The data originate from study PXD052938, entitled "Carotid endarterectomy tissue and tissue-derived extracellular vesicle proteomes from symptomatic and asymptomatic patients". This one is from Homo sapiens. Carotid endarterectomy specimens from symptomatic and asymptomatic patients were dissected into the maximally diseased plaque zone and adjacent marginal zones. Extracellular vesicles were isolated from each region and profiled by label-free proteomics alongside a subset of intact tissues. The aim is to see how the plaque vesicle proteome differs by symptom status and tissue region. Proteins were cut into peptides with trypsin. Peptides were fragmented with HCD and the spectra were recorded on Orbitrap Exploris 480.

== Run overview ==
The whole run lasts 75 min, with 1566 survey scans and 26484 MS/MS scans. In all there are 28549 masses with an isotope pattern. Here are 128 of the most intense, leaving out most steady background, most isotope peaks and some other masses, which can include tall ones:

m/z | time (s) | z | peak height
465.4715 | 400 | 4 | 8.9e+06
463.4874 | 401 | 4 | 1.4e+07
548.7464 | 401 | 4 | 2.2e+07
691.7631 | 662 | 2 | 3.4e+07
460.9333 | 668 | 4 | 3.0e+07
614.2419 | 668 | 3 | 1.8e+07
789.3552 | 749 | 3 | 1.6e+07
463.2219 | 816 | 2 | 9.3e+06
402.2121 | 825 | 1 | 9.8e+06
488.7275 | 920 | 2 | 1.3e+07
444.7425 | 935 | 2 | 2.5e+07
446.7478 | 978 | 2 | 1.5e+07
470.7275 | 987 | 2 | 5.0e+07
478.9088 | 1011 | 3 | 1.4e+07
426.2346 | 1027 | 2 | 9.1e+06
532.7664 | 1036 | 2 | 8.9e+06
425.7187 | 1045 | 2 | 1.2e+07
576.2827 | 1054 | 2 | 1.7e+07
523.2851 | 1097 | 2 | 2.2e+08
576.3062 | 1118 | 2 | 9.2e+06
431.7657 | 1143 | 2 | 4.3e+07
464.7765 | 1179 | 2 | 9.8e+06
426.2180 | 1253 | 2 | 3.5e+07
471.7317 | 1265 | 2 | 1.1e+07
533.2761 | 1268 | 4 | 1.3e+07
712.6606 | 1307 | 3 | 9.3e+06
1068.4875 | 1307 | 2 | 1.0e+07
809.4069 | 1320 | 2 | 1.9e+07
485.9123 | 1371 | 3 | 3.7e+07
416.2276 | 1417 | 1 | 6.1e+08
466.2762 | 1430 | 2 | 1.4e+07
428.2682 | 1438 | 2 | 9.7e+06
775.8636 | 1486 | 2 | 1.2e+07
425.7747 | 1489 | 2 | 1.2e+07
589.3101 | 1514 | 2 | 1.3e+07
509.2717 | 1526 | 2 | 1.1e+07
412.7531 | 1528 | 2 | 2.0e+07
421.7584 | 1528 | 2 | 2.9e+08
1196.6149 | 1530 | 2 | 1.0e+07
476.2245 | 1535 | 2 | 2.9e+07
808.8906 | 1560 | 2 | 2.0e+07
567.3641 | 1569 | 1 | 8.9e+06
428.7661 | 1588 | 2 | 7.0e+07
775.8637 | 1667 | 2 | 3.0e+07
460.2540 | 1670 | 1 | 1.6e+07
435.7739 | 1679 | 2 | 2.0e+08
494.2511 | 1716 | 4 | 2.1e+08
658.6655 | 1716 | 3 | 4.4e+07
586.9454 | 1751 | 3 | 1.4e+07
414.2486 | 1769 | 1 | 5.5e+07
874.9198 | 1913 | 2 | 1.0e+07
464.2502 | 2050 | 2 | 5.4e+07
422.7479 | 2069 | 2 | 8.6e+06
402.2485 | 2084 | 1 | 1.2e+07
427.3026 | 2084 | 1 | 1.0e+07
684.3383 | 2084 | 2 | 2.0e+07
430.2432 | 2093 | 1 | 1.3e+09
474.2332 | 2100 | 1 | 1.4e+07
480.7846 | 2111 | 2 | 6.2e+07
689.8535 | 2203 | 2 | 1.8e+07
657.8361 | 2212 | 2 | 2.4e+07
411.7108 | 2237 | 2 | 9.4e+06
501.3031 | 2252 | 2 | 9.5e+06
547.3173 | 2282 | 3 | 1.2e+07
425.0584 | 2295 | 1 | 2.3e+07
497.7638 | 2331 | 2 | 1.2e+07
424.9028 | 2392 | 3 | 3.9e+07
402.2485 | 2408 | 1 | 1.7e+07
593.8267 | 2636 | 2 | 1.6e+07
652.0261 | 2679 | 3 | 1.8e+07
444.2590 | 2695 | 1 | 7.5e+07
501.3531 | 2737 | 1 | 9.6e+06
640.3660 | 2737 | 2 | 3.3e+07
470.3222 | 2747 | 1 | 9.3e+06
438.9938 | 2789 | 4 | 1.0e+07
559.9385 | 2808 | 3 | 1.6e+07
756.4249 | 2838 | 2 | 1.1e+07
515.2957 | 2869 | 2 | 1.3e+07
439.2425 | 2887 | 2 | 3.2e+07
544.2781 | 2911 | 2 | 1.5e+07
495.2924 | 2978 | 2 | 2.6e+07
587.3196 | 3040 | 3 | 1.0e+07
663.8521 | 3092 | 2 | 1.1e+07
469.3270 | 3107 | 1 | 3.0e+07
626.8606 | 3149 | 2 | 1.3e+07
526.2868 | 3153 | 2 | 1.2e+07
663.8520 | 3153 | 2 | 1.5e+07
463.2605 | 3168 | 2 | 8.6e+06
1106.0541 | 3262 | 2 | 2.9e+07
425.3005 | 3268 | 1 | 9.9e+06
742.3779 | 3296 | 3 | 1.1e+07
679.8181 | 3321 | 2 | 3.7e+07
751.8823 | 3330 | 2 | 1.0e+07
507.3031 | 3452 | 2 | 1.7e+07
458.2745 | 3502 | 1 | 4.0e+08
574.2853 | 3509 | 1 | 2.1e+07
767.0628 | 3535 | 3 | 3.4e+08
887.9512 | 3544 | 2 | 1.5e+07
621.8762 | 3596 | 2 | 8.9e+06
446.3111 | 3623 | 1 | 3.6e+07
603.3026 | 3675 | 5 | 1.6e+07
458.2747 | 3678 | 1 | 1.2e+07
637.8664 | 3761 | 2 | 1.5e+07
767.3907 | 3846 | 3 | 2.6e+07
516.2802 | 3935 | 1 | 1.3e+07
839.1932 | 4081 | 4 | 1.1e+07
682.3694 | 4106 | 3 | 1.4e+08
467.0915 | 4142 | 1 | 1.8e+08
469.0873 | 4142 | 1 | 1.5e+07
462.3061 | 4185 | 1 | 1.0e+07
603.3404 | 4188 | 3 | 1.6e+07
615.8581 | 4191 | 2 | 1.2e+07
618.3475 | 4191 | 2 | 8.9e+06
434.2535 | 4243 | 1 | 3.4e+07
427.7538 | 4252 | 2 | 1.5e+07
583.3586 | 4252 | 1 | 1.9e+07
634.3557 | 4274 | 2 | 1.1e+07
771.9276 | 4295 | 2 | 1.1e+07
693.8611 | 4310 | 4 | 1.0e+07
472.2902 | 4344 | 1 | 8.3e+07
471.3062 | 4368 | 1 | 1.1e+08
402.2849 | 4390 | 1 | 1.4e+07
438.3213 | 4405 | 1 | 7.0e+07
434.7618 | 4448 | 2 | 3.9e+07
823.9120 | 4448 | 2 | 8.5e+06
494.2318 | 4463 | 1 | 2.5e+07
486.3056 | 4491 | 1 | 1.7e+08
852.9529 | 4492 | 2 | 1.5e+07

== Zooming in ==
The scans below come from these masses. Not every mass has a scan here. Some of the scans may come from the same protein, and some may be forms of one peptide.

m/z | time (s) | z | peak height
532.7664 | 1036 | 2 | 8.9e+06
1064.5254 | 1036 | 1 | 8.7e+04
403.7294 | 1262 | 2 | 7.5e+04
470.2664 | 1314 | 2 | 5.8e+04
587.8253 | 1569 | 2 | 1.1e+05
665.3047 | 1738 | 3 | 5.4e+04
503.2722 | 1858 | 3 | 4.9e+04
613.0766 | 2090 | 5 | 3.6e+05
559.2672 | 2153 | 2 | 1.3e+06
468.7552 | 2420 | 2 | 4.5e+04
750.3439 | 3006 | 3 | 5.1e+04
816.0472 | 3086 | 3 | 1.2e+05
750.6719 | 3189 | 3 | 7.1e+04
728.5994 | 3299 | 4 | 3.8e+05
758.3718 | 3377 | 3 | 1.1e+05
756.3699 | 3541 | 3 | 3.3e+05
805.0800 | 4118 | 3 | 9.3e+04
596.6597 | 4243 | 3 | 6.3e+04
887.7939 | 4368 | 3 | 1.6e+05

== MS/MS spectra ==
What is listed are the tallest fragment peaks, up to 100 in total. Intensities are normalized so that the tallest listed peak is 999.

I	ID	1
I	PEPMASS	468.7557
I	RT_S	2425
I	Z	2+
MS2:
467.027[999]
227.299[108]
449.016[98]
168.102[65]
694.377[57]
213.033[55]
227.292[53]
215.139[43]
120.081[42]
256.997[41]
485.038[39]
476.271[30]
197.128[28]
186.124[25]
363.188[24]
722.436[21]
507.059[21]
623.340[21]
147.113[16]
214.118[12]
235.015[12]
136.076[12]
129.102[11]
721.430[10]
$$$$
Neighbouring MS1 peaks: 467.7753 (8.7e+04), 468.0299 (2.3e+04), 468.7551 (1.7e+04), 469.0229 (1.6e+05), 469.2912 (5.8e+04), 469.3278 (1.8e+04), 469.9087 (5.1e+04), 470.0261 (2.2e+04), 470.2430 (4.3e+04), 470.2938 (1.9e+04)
Proposed peptide: EIAFLSEK, probability 0.90
Marked peaks:
mz,ion
147.11,y(1)
363.19,y(3)
476.27,y(4)
623.34,y(5)
694.38,y(6)
129.10,y(1)-H2O
215.14,a(2)
120.08,imm(F)

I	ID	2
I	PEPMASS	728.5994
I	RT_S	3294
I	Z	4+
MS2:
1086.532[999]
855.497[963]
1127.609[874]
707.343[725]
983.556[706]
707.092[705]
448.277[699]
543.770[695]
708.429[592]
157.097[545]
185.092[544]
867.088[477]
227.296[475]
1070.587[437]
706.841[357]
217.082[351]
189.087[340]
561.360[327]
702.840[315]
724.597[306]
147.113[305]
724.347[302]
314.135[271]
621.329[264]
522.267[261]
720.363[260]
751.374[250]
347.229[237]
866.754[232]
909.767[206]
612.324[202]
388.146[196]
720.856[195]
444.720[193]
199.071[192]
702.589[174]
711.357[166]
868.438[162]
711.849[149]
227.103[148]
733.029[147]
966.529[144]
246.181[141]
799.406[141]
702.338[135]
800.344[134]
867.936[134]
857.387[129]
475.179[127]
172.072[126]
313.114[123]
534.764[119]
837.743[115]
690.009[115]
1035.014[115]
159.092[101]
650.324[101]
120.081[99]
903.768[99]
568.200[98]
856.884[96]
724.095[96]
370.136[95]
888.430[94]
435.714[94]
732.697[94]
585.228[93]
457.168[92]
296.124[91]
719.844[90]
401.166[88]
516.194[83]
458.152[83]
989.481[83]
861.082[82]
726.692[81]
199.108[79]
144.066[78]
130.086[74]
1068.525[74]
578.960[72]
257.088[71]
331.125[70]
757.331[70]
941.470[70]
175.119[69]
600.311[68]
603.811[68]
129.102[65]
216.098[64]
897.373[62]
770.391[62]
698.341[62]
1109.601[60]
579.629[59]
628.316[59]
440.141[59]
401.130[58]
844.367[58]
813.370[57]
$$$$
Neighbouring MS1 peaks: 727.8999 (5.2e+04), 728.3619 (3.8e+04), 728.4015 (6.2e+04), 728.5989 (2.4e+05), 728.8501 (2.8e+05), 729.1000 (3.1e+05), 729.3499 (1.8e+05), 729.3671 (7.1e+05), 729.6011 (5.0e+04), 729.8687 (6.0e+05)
Proposed peptide: SPESDSIQWFHNGNLIPTHTQPSYR, probability 0.99
Marked peaks:
mz,ion
175.12,y(1)
522.27,y(4)
650.32,y(5)
751.37,y(6)
888.43,y(7)
444.72,y(7)^2
989.48,y(8)
1086.53,y(9)
543.77,y(9)^2
600.31,y(10)^2
799.41,y(14)^2
867.94,y(15)^2
578.96,y(15)^3
941.47,y(16)^2
690.01,y(17)^3
732.70,y(18)^3
770.39,y(19)^3
837.74,y(21)^3
866.75,y(22)^3
909.77,y(23)^3
706.84,y(24)^4
185.09,b(2)
314.14,b(3)
401.17,b(4)
516.19,b(5)
844.37,b(8)
800.34,b(14)^2
856.88,b(15)^2
435.71,y(7)-H2O^2
1068.53,y(9)-H2O
534.76,y(9)-H2O^2
296.12,b(3)-H2O
157.10,a(2)
724.10,p-H2O^4
724.35,p-NH3^4
120.08,imm(F)
159.09,imm(W)
707.09,y(24)^4 13C
707.34,y(24)^4 13C2
724.60,p-NH3^4 13C
733.03,y(18)^3 13C
857.39,b(15)^2 13C
867.09,y(22)^3 13C
868.44,y(15)^2 13C
Probable second peptide in the scan: DTNGSQFFITTVK [z=2] - y(1) 147.11, b(2) 217.08, y(2) 246.18, b(3) 331.13, y(3) 347.23, b(4) 388.15, y(4) 448.28, b(5) 475.18, y(5) 561.36, y(6) 708.43, y(7) 855.50, b(8) 897.37, y(8) 983.56, y(9) 1070.59, y(10) 1127.61

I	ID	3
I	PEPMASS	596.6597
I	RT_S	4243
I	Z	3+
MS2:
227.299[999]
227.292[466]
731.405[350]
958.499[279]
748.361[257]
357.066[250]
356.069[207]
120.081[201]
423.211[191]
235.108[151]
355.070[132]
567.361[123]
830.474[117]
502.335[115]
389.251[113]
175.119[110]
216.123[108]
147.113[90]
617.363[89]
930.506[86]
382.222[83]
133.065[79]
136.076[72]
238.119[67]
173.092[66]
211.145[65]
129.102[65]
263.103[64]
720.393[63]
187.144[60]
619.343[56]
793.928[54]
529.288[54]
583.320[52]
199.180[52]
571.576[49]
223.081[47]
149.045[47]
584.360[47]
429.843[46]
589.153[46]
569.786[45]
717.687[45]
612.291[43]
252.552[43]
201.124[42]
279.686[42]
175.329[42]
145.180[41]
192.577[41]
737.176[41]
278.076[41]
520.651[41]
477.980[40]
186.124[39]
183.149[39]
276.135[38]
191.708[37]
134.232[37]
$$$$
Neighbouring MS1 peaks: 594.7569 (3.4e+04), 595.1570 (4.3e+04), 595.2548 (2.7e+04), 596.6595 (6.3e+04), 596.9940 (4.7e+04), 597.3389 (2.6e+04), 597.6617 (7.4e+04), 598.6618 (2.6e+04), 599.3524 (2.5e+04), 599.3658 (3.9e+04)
Proposed peptide: DFSRLEPLVNDLTLR, probability 0.99
Marked peaks:
mz,ion
175.12,y(1)
389.25,y(3)
502.34,y(4)
617.36,y(5)
731.41,y(6)
830.47,y(7)
263.10,b(2)
748.36,b(6)
423.21,b(7)^2
958.50,b(8)
529.29,b(9)^2
186.12,y(3)-H2O^2
235.11,a(2)
930.51,a(8)
120.08,imm(F)

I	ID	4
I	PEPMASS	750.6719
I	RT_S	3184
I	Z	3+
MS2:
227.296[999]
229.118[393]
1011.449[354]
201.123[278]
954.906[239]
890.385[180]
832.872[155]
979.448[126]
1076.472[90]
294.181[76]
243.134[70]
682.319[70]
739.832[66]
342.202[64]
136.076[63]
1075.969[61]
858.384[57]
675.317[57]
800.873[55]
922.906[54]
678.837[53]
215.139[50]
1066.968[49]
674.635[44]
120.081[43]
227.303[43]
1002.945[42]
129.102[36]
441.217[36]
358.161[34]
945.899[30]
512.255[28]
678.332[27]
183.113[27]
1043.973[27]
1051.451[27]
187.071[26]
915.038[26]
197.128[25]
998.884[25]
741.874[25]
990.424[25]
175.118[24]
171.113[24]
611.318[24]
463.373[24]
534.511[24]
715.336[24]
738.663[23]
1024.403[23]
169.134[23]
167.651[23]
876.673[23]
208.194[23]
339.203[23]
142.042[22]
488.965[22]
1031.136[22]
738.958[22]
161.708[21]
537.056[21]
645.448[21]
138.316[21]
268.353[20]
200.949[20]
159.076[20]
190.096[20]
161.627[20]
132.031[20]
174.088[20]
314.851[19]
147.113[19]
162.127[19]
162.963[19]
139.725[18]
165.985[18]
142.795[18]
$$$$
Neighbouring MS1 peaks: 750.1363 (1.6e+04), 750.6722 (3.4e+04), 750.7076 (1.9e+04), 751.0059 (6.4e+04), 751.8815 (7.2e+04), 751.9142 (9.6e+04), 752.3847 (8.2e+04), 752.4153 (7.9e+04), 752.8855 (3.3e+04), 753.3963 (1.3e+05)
Proposed peptide: VELEDWN[+0.9840]GRTSTADYAM[+15.9949]FK, probability 0.98
Marked peaks:
mz,ion
147.11,y(1)
294.18,y(2)
441.22,y(3)
512.26,y(4)
675.32,y(5)
682.32,y(12)^2
739.83,y(13)^2
832.87,y(14)^2
890.39,y(15)^2
954.91,y(16)^2
1011.45,y(17)^2
674.64,y(17)^3
1075.97,y(18)^2
229.12,b(2)
342.20,b(3)
129.10,y(1)-H2O
611.32,y(5)-CH4SO
800.87,y(14)-CH4SO^2
858.38,y(15)-CH4SO^2
922.91,y(16)-CH4SO^2
945.90,y(16)-H2O^2
979.45,y(17)-CH4SO^2
1002.95,y(17)-NH3^2
1043.97,y(18)-CH4SO^2
1066.97,y(18)-H2O^2
201.12,a(2)
159.08,internal-AD-CO
187.07,internal-AD
215.14,internal-EL-CO
243.13,internal-EL
358.16,internal-LED
120.08,imm(F)
136.08,imm(Y)
1076.47,y(18)^2 13C

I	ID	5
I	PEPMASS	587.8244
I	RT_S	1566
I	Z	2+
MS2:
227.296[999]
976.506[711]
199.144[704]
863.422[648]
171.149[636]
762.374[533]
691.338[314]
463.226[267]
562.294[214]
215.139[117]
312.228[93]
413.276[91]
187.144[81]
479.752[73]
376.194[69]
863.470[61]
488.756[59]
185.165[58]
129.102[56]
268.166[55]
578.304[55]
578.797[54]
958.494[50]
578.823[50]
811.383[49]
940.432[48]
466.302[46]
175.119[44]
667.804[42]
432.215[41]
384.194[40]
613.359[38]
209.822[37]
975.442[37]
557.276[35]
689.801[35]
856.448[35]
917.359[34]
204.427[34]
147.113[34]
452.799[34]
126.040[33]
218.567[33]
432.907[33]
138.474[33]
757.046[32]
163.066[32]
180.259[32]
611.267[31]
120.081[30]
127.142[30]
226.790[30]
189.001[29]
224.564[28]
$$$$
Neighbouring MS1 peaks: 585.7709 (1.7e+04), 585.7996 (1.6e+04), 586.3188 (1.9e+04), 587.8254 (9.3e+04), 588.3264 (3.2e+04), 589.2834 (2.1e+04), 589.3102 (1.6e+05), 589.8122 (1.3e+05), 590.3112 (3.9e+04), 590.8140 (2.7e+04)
Proposed peptide: VVLTAEVSGGSR, probability 0.99
Marked peaks:
mz,ion
175.12,y(1)
376.19,y(4)
463.23,y(5)
562.29,y(6)
691.34,y(7)
762.37,y(8)
863.42,y(9)
432.22,y(9)^2
976.51,y(10)
488.76,y(10)^2
199.14,b(2)
312.23,b(3)
413.28,b(4)
613.36,b(6)
958.49,y(10)-H2O
479.75,y(10)-H2O^2
466.30,b(5)-H2O
171.15,a(2)
578.82,p-H2O^2
187.14,internal-LT-CO
215.14,internal-LT

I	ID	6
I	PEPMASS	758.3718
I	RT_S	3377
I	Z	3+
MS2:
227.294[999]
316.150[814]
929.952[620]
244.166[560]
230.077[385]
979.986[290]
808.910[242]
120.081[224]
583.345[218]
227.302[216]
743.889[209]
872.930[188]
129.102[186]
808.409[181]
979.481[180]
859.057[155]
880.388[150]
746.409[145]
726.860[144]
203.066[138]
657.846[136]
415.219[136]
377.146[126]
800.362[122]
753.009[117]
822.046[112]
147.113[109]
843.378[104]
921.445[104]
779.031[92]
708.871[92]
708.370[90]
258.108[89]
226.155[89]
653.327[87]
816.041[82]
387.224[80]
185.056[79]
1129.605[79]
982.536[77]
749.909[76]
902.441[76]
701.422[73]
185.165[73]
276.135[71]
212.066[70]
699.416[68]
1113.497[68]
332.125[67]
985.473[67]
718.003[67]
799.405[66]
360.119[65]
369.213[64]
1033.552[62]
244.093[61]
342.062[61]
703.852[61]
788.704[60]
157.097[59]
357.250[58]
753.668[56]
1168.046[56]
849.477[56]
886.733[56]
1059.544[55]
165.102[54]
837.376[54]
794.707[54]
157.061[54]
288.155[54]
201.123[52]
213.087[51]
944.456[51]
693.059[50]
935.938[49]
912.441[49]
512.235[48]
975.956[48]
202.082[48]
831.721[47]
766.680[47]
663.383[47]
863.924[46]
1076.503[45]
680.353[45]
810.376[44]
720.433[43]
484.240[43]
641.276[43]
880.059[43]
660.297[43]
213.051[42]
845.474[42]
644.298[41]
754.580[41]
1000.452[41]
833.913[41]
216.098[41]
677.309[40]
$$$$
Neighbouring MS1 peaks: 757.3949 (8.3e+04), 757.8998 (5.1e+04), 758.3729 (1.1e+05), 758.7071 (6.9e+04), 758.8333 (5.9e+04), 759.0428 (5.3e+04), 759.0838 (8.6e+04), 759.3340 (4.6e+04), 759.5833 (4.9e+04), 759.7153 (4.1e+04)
Proposed peptide: SDLVNEEATGQFHVYPELPK, probability 0.99
Marked peaks:
mz,ion
147.11,y(1)
244.17,y(2)
357.25,y(3)
583.35,y(5)
746.41,y(6)
845.47,y(7)
982.54,y(8)
1129.61,y(9)
657.85,y(11)^2
708.37,y(12)^2
743.89,y(13)^2
808.41,y(14)^2
872.93,y(15)^2
929.95,y(16)^2
979.48,y(17)^2
653.33,y(17)^3
203.07,b(2)
316.15,b(3)
415.22,b(4)
129.10,y(1)-H2O
226.16,y(2)-H2O
799.41,y(14)-H2O^2
863.92,y(15)-H2O^2
921.45,y(16)-NH3^2
185.06,b(2)-H2O
512.24,b(5)-NH3
641.28,b(6)-NH3
837.38,b(15)-NH3^2
288.16,a(3)
387.22,a(4)
216.10,internal-NE-CO
244.09,internal-NE
276.14,internal-QF
120.08,imm(F)
708.87,y(12)^2 13C
808.91,y(14)^2 13C
979.99,y(17)^2 13C

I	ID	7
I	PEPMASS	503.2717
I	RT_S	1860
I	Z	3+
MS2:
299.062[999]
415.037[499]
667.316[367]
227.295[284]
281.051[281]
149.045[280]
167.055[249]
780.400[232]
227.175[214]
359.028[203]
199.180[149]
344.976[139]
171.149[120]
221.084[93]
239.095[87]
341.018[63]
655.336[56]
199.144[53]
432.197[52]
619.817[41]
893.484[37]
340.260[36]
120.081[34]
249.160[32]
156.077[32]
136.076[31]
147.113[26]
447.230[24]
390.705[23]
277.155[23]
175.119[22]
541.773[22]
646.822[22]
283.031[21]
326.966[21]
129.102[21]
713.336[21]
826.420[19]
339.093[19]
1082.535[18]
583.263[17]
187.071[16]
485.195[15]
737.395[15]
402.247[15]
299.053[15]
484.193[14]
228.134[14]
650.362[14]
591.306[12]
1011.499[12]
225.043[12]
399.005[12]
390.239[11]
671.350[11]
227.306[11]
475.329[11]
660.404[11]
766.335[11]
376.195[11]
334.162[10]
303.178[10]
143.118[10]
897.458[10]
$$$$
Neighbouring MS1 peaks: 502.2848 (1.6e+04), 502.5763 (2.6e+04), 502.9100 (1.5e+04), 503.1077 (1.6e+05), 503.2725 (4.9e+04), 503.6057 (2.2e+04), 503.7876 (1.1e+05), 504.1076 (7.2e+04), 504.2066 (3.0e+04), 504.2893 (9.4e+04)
Proposed peptide: VVAGVANALAHK[+58.0055]YH, probability 0.30 or another sequence or form, probability 0.70
Marked peaks:
mz,ion
156.08,y(1)
713.34,y(5)
826.42,y(6)
897.46,y(7)
1011.50,y(8)
1082.54,y(9)
541.77,y(9)^2
591.31,y(10)^2
619.82,y(11)^2
655.34,y(12)^2
199.14,b(2)
646.82,y(12)-NH3^2
171.15,a(2)
136.08,imm(Y)

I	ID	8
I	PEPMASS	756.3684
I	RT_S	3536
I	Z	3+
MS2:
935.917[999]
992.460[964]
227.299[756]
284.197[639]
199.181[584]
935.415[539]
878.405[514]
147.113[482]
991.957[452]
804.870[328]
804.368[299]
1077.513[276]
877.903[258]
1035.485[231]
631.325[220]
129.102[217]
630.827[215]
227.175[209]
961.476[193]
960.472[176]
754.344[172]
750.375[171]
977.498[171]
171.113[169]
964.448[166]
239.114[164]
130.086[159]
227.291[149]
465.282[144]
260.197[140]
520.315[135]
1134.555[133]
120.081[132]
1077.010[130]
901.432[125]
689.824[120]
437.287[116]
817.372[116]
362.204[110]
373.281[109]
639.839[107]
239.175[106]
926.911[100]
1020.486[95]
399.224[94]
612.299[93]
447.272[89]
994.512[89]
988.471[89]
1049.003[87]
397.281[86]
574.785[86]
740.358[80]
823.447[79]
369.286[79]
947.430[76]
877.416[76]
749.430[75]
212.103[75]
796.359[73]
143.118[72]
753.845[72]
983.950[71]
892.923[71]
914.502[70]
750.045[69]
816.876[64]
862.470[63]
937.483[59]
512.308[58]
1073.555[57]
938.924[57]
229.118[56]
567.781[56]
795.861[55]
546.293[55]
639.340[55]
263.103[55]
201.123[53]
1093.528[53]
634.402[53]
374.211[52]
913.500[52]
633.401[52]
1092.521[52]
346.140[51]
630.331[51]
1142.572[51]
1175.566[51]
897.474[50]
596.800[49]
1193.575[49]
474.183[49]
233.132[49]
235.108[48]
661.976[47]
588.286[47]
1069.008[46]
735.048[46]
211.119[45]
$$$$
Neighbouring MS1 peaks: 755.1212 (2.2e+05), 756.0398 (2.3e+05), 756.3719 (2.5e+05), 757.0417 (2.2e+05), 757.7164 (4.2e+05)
Proposed peptide: LGILDFTEQDVASHQSYSQK selected as M+1, probability 0.90
Marked peaks:
mz,ion
147.11,y(1)
362.20,y(3)
612.30,y(5)
740.36,y(6)
877.42,y(7)
964.45,y(8)
1035.49,y(9)
1134.56,y(10)
567.78,y(10)^2
753.85,y(13)^2
804.37,y(14)^2
877.90,y(15)^2
935.42,y(16)^2
991.96,y(17)^2
1077.01,y(19)^2
171.11,b(2)
284.20,b(3)
397.28,b(4)
512.31,b(5)
129.10,y(1)-H2O
130.09,y(1)-NH3
947.43,y(8)-NH3
795.86,y(14)-NH3^2
926.91,y(16)-NH3^2
143.12,a(2)
369.29,a(4)
399.22,internal-GILD
474.18,internal-TEQD
120.08,imm(F)
754.34,y(13)^2 13C
796.36,y(14)-NH3^2 13C
804.87,y(14)^2 13C
878.41,y(15)^2 13C
935.92,y(16)^2 13C
992.46,y(17)^2 13C
1077.51,y(19)^2 13C

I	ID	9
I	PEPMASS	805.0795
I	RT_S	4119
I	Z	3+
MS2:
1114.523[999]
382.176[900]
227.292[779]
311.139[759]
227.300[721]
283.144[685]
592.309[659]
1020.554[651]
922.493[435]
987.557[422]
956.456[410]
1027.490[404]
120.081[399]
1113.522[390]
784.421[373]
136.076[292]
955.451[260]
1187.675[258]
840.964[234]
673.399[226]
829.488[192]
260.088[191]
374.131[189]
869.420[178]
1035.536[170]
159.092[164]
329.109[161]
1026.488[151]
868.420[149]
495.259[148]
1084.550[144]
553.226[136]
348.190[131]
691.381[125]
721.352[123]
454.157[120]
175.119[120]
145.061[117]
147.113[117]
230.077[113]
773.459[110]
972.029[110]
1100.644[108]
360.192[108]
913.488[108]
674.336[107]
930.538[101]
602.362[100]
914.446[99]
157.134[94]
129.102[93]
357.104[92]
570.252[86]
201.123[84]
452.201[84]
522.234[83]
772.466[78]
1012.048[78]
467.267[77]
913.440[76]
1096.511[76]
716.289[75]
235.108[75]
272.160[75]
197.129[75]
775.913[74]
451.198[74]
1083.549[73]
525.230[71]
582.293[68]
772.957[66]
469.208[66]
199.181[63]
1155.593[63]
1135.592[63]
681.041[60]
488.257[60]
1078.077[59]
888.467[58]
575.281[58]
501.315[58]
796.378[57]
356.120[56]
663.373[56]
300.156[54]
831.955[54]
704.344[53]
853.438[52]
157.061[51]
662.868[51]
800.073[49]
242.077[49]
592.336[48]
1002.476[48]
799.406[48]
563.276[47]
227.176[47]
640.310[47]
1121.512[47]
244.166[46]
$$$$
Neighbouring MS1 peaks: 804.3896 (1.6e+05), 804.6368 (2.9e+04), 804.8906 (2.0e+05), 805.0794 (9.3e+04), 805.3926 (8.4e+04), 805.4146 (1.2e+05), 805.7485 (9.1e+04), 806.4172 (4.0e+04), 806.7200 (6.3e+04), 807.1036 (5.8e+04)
Proposed peptide: SGDNPVYIWGHSLGTGVATNLVR, probability 0.99
Marked peaks:
mz,ion
175.12,y(1)
501.32,y(4)
602.36,y(5)
673.40,y(6)
772.47,y(7)
829.49,y(8)
930.54,y(9)
987.56,y(10)
1100.64,y(11)
1187.68,y(12)
662.87,y(13)^2
691.38,y(14)^2
784.42,y(15)^2
840.96,y(16)^2
922.49,y(17)^2
972.03,y(18)^2
1020.55,y(19)^2
145.06,b(2)
260.09,b(3)
374.13,b(4)
570.25,b(6)
775.91,y(15)-NH3^2
831.96,y(16)-H2O^2
913.49,y(17)-H2O^2
1012.05,y(19)-NH3^2
242.08,b(3)-H2O
356.12,b(4)-H2O
357.10,b(4)-NH3
454.16,b(5)-NH3
553.23,b(6)-NH3
716.29,b(7)-NH3
799.41,p-NH3^3
272.16,internal-LGT
360.19,internal-PVY
136.08,imm(Y)
159.09,imm(W)
663.37,y(13)^2 13C

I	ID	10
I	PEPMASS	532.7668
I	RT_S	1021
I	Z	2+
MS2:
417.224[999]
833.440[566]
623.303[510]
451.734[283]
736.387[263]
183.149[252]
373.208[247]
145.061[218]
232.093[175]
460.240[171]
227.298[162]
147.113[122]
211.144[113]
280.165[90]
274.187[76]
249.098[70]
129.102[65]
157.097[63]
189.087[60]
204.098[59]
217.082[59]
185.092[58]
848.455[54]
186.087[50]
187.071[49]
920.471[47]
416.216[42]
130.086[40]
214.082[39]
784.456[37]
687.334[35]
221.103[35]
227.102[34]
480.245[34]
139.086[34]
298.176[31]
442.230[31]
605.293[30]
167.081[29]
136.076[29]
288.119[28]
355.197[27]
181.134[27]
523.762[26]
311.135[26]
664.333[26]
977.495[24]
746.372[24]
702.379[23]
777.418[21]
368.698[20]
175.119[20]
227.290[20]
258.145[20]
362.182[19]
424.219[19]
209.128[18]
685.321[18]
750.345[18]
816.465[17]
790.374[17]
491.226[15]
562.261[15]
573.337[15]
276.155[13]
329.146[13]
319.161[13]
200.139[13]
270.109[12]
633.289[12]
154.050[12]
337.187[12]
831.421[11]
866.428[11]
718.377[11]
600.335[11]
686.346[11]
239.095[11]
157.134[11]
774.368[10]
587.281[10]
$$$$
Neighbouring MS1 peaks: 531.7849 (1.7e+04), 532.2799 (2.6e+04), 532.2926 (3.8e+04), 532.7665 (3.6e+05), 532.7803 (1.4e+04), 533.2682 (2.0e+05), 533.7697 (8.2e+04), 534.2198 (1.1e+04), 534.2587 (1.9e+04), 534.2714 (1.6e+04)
Proposed peptide: SEAIM[+15.9949]EQLK, probability 0.90
Marked peaks:
mz,ion
147.11,y(1)
664.33,y(5)
777.42,y(6)
848.46,y(7)
977.50,y(8)
217.08,b(2)
288.12,b(3)
129.10,y(1)-H2O
130.09,y(1)-NH3
600.34,y(5)-CH4SO
784.46,y(7)-CH4SO
831.42,y(7)-NH3
416.22,y(7)-NH3^2
480.25,y(8)-H2O^2
270.11,b(3)-H2O
189.09,a(2)
523.76,p-H2O^2

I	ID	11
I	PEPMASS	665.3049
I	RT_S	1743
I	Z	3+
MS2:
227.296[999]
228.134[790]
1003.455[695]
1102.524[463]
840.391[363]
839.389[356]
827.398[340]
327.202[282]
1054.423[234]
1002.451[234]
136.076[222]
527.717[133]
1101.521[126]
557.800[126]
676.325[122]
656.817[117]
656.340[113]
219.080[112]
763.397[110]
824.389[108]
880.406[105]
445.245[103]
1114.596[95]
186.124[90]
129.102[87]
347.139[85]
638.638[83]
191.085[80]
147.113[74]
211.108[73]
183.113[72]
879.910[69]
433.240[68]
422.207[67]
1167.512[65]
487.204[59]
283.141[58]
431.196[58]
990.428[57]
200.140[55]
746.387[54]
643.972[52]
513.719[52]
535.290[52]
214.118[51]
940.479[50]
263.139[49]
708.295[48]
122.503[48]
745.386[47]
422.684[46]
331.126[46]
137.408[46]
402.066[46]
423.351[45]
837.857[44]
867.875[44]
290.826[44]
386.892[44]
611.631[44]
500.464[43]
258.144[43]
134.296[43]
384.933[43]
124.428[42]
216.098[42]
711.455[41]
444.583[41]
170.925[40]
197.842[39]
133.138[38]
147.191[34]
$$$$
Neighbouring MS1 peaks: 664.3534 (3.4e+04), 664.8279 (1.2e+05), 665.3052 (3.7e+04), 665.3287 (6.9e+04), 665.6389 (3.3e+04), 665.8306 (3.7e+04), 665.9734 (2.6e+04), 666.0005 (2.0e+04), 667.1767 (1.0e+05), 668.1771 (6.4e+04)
Proposed peptide: M[+15.9949]AQPAHASDEIYEIM[+15.9949]QK, probability 0.90
Marked peaks:
mz,ion
147.11,y(1)
422.21,y(3)
535.29,y(4)
827.40,y(6)
940.48,y(7)
824.39,y(14)^2
219.08,b(2)
347.14,b(3)
1054.42,b(10)
527.72,b(10)^2
1167.51,b(11)
129.10,y(1)-H2O
258.14,y(2)-NH3
763.40,y(6)-CH4SO
879.91,y(15)-NH3^2
283.14,b(3)-CH4SO
990.43,b(10)-CH4SO
191.09,a(2)
643.97,p-CH4SO^3
136.08,imm(Y)
880.41,y(15)-NH3^2 13C

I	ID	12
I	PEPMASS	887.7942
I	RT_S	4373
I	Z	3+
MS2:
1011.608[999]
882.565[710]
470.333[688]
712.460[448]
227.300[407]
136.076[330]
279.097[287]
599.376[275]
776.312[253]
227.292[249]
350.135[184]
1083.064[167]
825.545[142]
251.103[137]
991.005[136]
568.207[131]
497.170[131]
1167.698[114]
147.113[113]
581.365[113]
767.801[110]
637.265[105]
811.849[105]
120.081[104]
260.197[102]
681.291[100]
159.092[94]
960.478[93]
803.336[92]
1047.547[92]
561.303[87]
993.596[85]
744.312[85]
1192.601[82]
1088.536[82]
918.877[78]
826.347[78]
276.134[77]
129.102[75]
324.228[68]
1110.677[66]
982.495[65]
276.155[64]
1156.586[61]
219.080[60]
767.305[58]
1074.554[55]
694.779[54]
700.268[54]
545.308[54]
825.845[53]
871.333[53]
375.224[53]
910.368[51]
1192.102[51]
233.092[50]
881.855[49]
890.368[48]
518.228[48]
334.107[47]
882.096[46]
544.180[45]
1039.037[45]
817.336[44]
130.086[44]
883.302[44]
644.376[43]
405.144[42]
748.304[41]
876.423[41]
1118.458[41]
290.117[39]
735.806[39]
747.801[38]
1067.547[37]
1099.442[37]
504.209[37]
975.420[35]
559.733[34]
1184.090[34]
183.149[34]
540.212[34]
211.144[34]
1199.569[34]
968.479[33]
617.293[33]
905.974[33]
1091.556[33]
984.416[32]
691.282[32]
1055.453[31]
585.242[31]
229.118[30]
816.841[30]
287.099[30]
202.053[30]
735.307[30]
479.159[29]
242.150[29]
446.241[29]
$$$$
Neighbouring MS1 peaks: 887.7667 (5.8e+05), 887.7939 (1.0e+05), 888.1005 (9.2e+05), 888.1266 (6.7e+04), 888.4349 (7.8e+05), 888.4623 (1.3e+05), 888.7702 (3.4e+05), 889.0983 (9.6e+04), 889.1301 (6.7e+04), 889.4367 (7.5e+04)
Proposed peptide: GLFQVVSGGM[+15.9949]VLQLQQGDQVWVEK, probability 0.90
Marked peaks:
mz,ion
147.11,y(1)
276.16,y(2)
375.22,y(3)
561.30,y(4)
960.48,y(8)
1088.54,y(9)
446.24,b(4)
545.31,b(5)
644.38,b(6)
1091.56,b(11)
129.10,y(1)-H2O
130.09,y(1)-NH3
1199.57,y(10)-NH3
120.08,imm(F)
159.09,imm(W)
Probable second peptide in the scan: YDAM[+15.9949]ALGNHEFDNGVEGLIEPLLK [z=3] - y(2) 260.20, b(2) 279.10, b(3) 350.14, y(4) 470.33, b(4) 497.17, b(5) 568.21, y(5) 599.38, b(6) 681.29, y(6) 712.46, y(7) 825.55, y(8) 882.57, y(9) 1011.61, y(10) 1110.68, b(10) 1118.46, y(11) 1167.70

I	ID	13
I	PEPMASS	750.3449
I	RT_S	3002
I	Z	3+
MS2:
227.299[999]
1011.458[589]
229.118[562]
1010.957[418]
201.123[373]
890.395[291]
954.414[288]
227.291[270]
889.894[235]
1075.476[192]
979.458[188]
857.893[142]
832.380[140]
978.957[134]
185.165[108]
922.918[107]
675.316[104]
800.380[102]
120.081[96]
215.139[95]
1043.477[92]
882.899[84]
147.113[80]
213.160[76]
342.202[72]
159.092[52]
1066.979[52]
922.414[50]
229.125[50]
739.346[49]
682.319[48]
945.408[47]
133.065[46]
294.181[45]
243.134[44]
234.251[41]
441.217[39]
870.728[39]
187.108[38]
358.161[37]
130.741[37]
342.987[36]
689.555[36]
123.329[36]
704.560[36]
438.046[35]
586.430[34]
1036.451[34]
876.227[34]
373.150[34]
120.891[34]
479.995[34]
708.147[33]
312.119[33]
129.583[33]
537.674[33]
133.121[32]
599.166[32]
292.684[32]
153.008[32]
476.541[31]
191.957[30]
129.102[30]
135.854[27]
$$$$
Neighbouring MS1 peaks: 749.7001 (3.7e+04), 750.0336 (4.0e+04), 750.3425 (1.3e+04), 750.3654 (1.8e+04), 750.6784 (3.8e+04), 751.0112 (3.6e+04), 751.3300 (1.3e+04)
Against scan 4, this peptide measures about 0.98 Da lighter. Shared peaks include scan 4's b(2), b(3), y(1), y(2), y(3), y(5) and y(12)^2. Shifted by that mass, divided by the ion's charge: that scan's y(13)^2 to 739.35, y(14)^2 to 832.38, y(15)^2 to 889.89, y(16)^2 to 954.41, y(17)^2 to 1010.96.
Proposed peptide: VELEDWNGRTSTADYAM[+15.9949]FK, probability 0.99
Marked peaks:
mz,ion
147.11,y(1)
294.18,y(2)
441.22,y(3)
675.32,y(5)
682.32,y(12)^2
739.35,y(13)^2
832.38,y(14)^2
889.89,y(15)^2
954.41,y(16)^2
1010.96,y(17)^2
1075.48,y(18)^2
229.12,b(2)
342.20,b(3)
129.10,y(1)-H2O
945.41,y(8)-NH3
800.38,y(14)-CH4SO^2
857.89,y(15)-CH4SO^2
922.41,y(16)-CH4SO^2
978.96,y(17)-CH4SO^2
1043.48,y(18)-CH4SO^2
201.12,a(2)
358.16,internal-LED
120.08,imm(F)
159.09,imm(W)
890.40,y(15)^2 13C
922.92,y(16)-CH4SO^2 13C
979.46,y(17)-CH4SO^2 13C
1011.46,y(17)^2 13C

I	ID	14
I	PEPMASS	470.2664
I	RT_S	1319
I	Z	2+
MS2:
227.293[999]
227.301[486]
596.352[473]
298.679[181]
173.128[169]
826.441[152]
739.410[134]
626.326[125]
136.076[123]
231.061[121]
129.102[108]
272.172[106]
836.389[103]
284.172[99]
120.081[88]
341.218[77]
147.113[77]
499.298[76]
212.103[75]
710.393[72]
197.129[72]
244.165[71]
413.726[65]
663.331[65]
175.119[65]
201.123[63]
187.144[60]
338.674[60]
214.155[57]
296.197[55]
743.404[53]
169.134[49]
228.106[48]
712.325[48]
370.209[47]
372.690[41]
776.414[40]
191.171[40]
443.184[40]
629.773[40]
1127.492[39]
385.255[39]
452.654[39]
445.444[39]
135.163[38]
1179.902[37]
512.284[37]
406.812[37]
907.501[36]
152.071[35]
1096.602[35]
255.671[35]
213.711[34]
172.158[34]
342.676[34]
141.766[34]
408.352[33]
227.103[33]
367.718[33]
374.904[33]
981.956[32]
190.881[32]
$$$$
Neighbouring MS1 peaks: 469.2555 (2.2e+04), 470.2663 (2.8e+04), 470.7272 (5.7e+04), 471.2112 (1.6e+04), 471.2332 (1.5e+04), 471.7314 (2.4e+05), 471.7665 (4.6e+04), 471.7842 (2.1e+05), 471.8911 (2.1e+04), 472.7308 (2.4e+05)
Proposed peptide: LSLNLDHK, probability 0.99
Marked peaks:
mz,ion
147.11,y(1)
284.17,y(2)
512.28,y(4)
626.33,y(5)
739.41,y(6)
370.21,y(6)^2
826.44,y(7)
413.73,y(7)^2
201.12,b(2)
129.10,y(1)-H2O
296.20,b(3)-H2O
173.13,a(2)

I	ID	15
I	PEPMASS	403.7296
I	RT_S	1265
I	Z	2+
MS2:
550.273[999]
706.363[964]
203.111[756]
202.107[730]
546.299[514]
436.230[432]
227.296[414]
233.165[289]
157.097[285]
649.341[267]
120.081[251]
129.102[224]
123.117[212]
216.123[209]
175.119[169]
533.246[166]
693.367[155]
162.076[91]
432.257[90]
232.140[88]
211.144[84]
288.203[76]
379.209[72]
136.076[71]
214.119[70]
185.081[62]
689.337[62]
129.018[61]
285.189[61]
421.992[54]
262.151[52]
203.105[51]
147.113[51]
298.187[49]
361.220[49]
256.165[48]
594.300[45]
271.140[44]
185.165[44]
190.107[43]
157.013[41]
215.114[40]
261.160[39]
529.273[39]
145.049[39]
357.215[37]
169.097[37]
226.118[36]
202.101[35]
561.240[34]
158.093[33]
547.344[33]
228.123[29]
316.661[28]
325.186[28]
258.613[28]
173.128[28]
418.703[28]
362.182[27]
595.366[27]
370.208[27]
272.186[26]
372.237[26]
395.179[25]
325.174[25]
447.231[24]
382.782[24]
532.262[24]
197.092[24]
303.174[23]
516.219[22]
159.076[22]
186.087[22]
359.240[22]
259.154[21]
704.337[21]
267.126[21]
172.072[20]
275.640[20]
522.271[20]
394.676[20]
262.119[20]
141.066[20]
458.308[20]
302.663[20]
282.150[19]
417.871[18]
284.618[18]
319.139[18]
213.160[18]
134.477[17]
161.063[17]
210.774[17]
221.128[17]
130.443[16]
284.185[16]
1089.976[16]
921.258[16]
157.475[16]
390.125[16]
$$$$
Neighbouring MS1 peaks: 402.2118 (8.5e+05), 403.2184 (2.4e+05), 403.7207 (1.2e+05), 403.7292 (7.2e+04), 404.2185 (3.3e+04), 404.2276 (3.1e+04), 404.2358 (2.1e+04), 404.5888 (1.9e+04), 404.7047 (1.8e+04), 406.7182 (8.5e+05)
Proposed peptide: LFNAVSR, probability 0.98
Marked peaks:
mz,ion
175.12,y(1)
262.15,y(2)
361.22,y(3)
432.26,y(4)
546.30,y(5)
693.37,y(6)
261.16,b(2)
158.09,y(1)-NH3
529.27,y(5)-NH3
233.17,a(2)
120.08,imm(F)
Probable second peptide in the scan: VGVNGFGR [z=2] - b(2) 157.10, y(2) 232.14, b(3) 256.17, b(4) 370.21, y(3) 379.21, y(4) 436.23, y(5) 550.27, y(6) 649.34, y(7) 706.36

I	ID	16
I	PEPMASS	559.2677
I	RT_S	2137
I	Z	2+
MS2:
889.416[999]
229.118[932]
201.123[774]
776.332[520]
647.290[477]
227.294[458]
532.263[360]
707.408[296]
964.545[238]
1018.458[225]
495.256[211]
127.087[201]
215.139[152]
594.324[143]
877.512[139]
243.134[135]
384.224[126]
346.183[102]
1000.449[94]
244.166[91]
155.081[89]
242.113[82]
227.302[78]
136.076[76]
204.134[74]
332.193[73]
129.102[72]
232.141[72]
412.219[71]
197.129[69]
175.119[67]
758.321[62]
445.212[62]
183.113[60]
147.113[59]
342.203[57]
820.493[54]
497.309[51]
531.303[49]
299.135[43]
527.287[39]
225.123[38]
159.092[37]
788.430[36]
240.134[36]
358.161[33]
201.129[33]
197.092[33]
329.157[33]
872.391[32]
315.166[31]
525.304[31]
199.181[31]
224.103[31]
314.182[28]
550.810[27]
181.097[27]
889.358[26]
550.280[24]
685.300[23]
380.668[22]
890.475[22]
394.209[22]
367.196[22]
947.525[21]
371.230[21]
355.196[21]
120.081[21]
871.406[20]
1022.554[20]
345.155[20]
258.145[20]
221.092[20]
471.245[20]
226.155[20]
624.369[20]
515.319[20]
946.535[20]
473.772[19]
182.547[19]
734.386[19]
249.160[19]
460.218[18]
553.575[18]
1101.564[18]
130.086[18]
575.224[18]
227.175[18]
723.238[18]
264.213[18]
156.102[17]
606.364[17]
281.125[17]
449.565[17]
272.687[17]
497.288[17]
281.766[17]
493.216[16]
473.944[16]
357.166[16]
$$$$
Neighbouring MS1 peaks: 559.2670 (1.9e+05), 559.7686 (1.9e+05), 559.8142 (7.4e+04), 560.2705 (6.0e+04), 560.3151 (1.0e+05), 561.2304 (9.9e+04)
Relative to scan 13, the neutral mass is about 1131.49 Da lighter. Shared peaks include that scan's b(2) and b(3). Shifted by that mass, divided by the ion's charge: scan 13's y(17)^2 to 445.21 (y(7)^2 here).
Proposed peptide: VELEDWNGR, probability 0.99
Marked peaks:
mz,ion
175.12,y(1)
232.14,y(2)
346.18,y(3)
532.26,y(4)
647.29,y(5)
776.33,y(6)
889.42,y(7)
445.21,y(7)^2
1018.46,y(8)
229.12,b(2)
342.20,b(3)
471.25,b(4)
329.16,y(3)-NH3
758.32,y(6)-H2O
871.41,y(7)-H2O
872.39,y(7)-NH3
1000.45,y(8)-H2O
201.12,a(2)
215.14,internal-EL-CO
225.12,internal-EL-H2O
243.13,internal-EL
358.16,internal-LED
159.09,imm(W)
Probable second peptide in the scan: GPSGLLVYQGK [z=2] - y(1) 147.11, b(2) 155.08, y(2) 204.13, b(3) 242.11, b(4) 299.14, y(3) 332.19, b(5) 412.22, y(4) 495.26, b(6) 525.30, y(5) 594.32, b(7) 624.37, y(6) 707.41, y(7) 820.49, y(8) 877.51, y(9) 964.55

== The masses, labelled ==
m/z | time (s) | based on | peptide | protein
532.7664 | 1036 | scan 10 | SEAIM[+15.9949]EQLK | IKBIP
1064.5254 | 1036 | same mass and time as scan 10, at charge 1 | SEAIM[+15.9949]EQLK | IKBIP
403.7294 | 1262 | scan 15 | LFNAVSR | TRPV2
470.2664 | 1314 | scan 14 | LSLNLDHK | PLOD3
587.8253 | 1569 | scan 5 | VVLTAEVSGGSR | SORT1
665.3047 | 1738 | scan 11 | M[+15.9949]AQPAHASDEIYEIM[+15.9949]QK | PDGFRB
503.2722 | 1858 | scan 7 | VVAGVANALAHK[+58.0055]YH (only a guess) | HBB (or a close relative), if the peptide is right
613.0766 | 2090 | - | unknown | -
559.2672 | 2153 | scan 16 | VELEDWNGR | FGG
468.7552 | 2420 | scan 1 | EIAFLSEK | IKBIP
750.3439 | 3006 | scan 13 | VELEDWNGRTSTADYAM[+15.9949]FK | FGG
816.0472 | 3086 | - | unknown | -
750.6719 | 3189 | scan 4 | VELEDWN[+0.9840]GRTSTADYAM[+15.9949]FK | FGG
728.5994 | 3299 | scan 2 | SPESDSIQWFHNGNLIPTHTQPSYR | FCGR2A (or a close relative)
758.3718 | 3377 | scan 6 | SDLVNEEATGQFHVYPELPK | CEACAM6 (or a close relative)
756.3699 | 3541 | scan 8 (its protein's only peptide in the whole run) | LGILDFTEQDVASHQSYSQK selected as M+1 | CD34 (rests on one peptide)
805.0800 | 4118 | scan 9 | SGDNPVYIWGHSLGTGVATNLVR | ABHD12
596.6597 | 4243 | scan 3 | DFSRLEPLVNDLTLR | IKBIP
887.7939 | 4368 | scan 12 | GLFQVVSGGM[+15.9949]VLQLQQGDQVWVEK | C1QA

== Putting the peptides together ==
- Scans 1, 3 and 10: 3 peptides of Inhibitor of nuclear factor kappa-B kinase-interacting protein (IKBIP, Q70UQ0). These scans cover residues 103-111, 290-304 and 318-325 of its 350 residues.
- Scans 4, 13 and 16: 2 peptides of Fibrinogen gamma chain (FGG, P02679). These scans cover residues 274-292 of its 453 residues.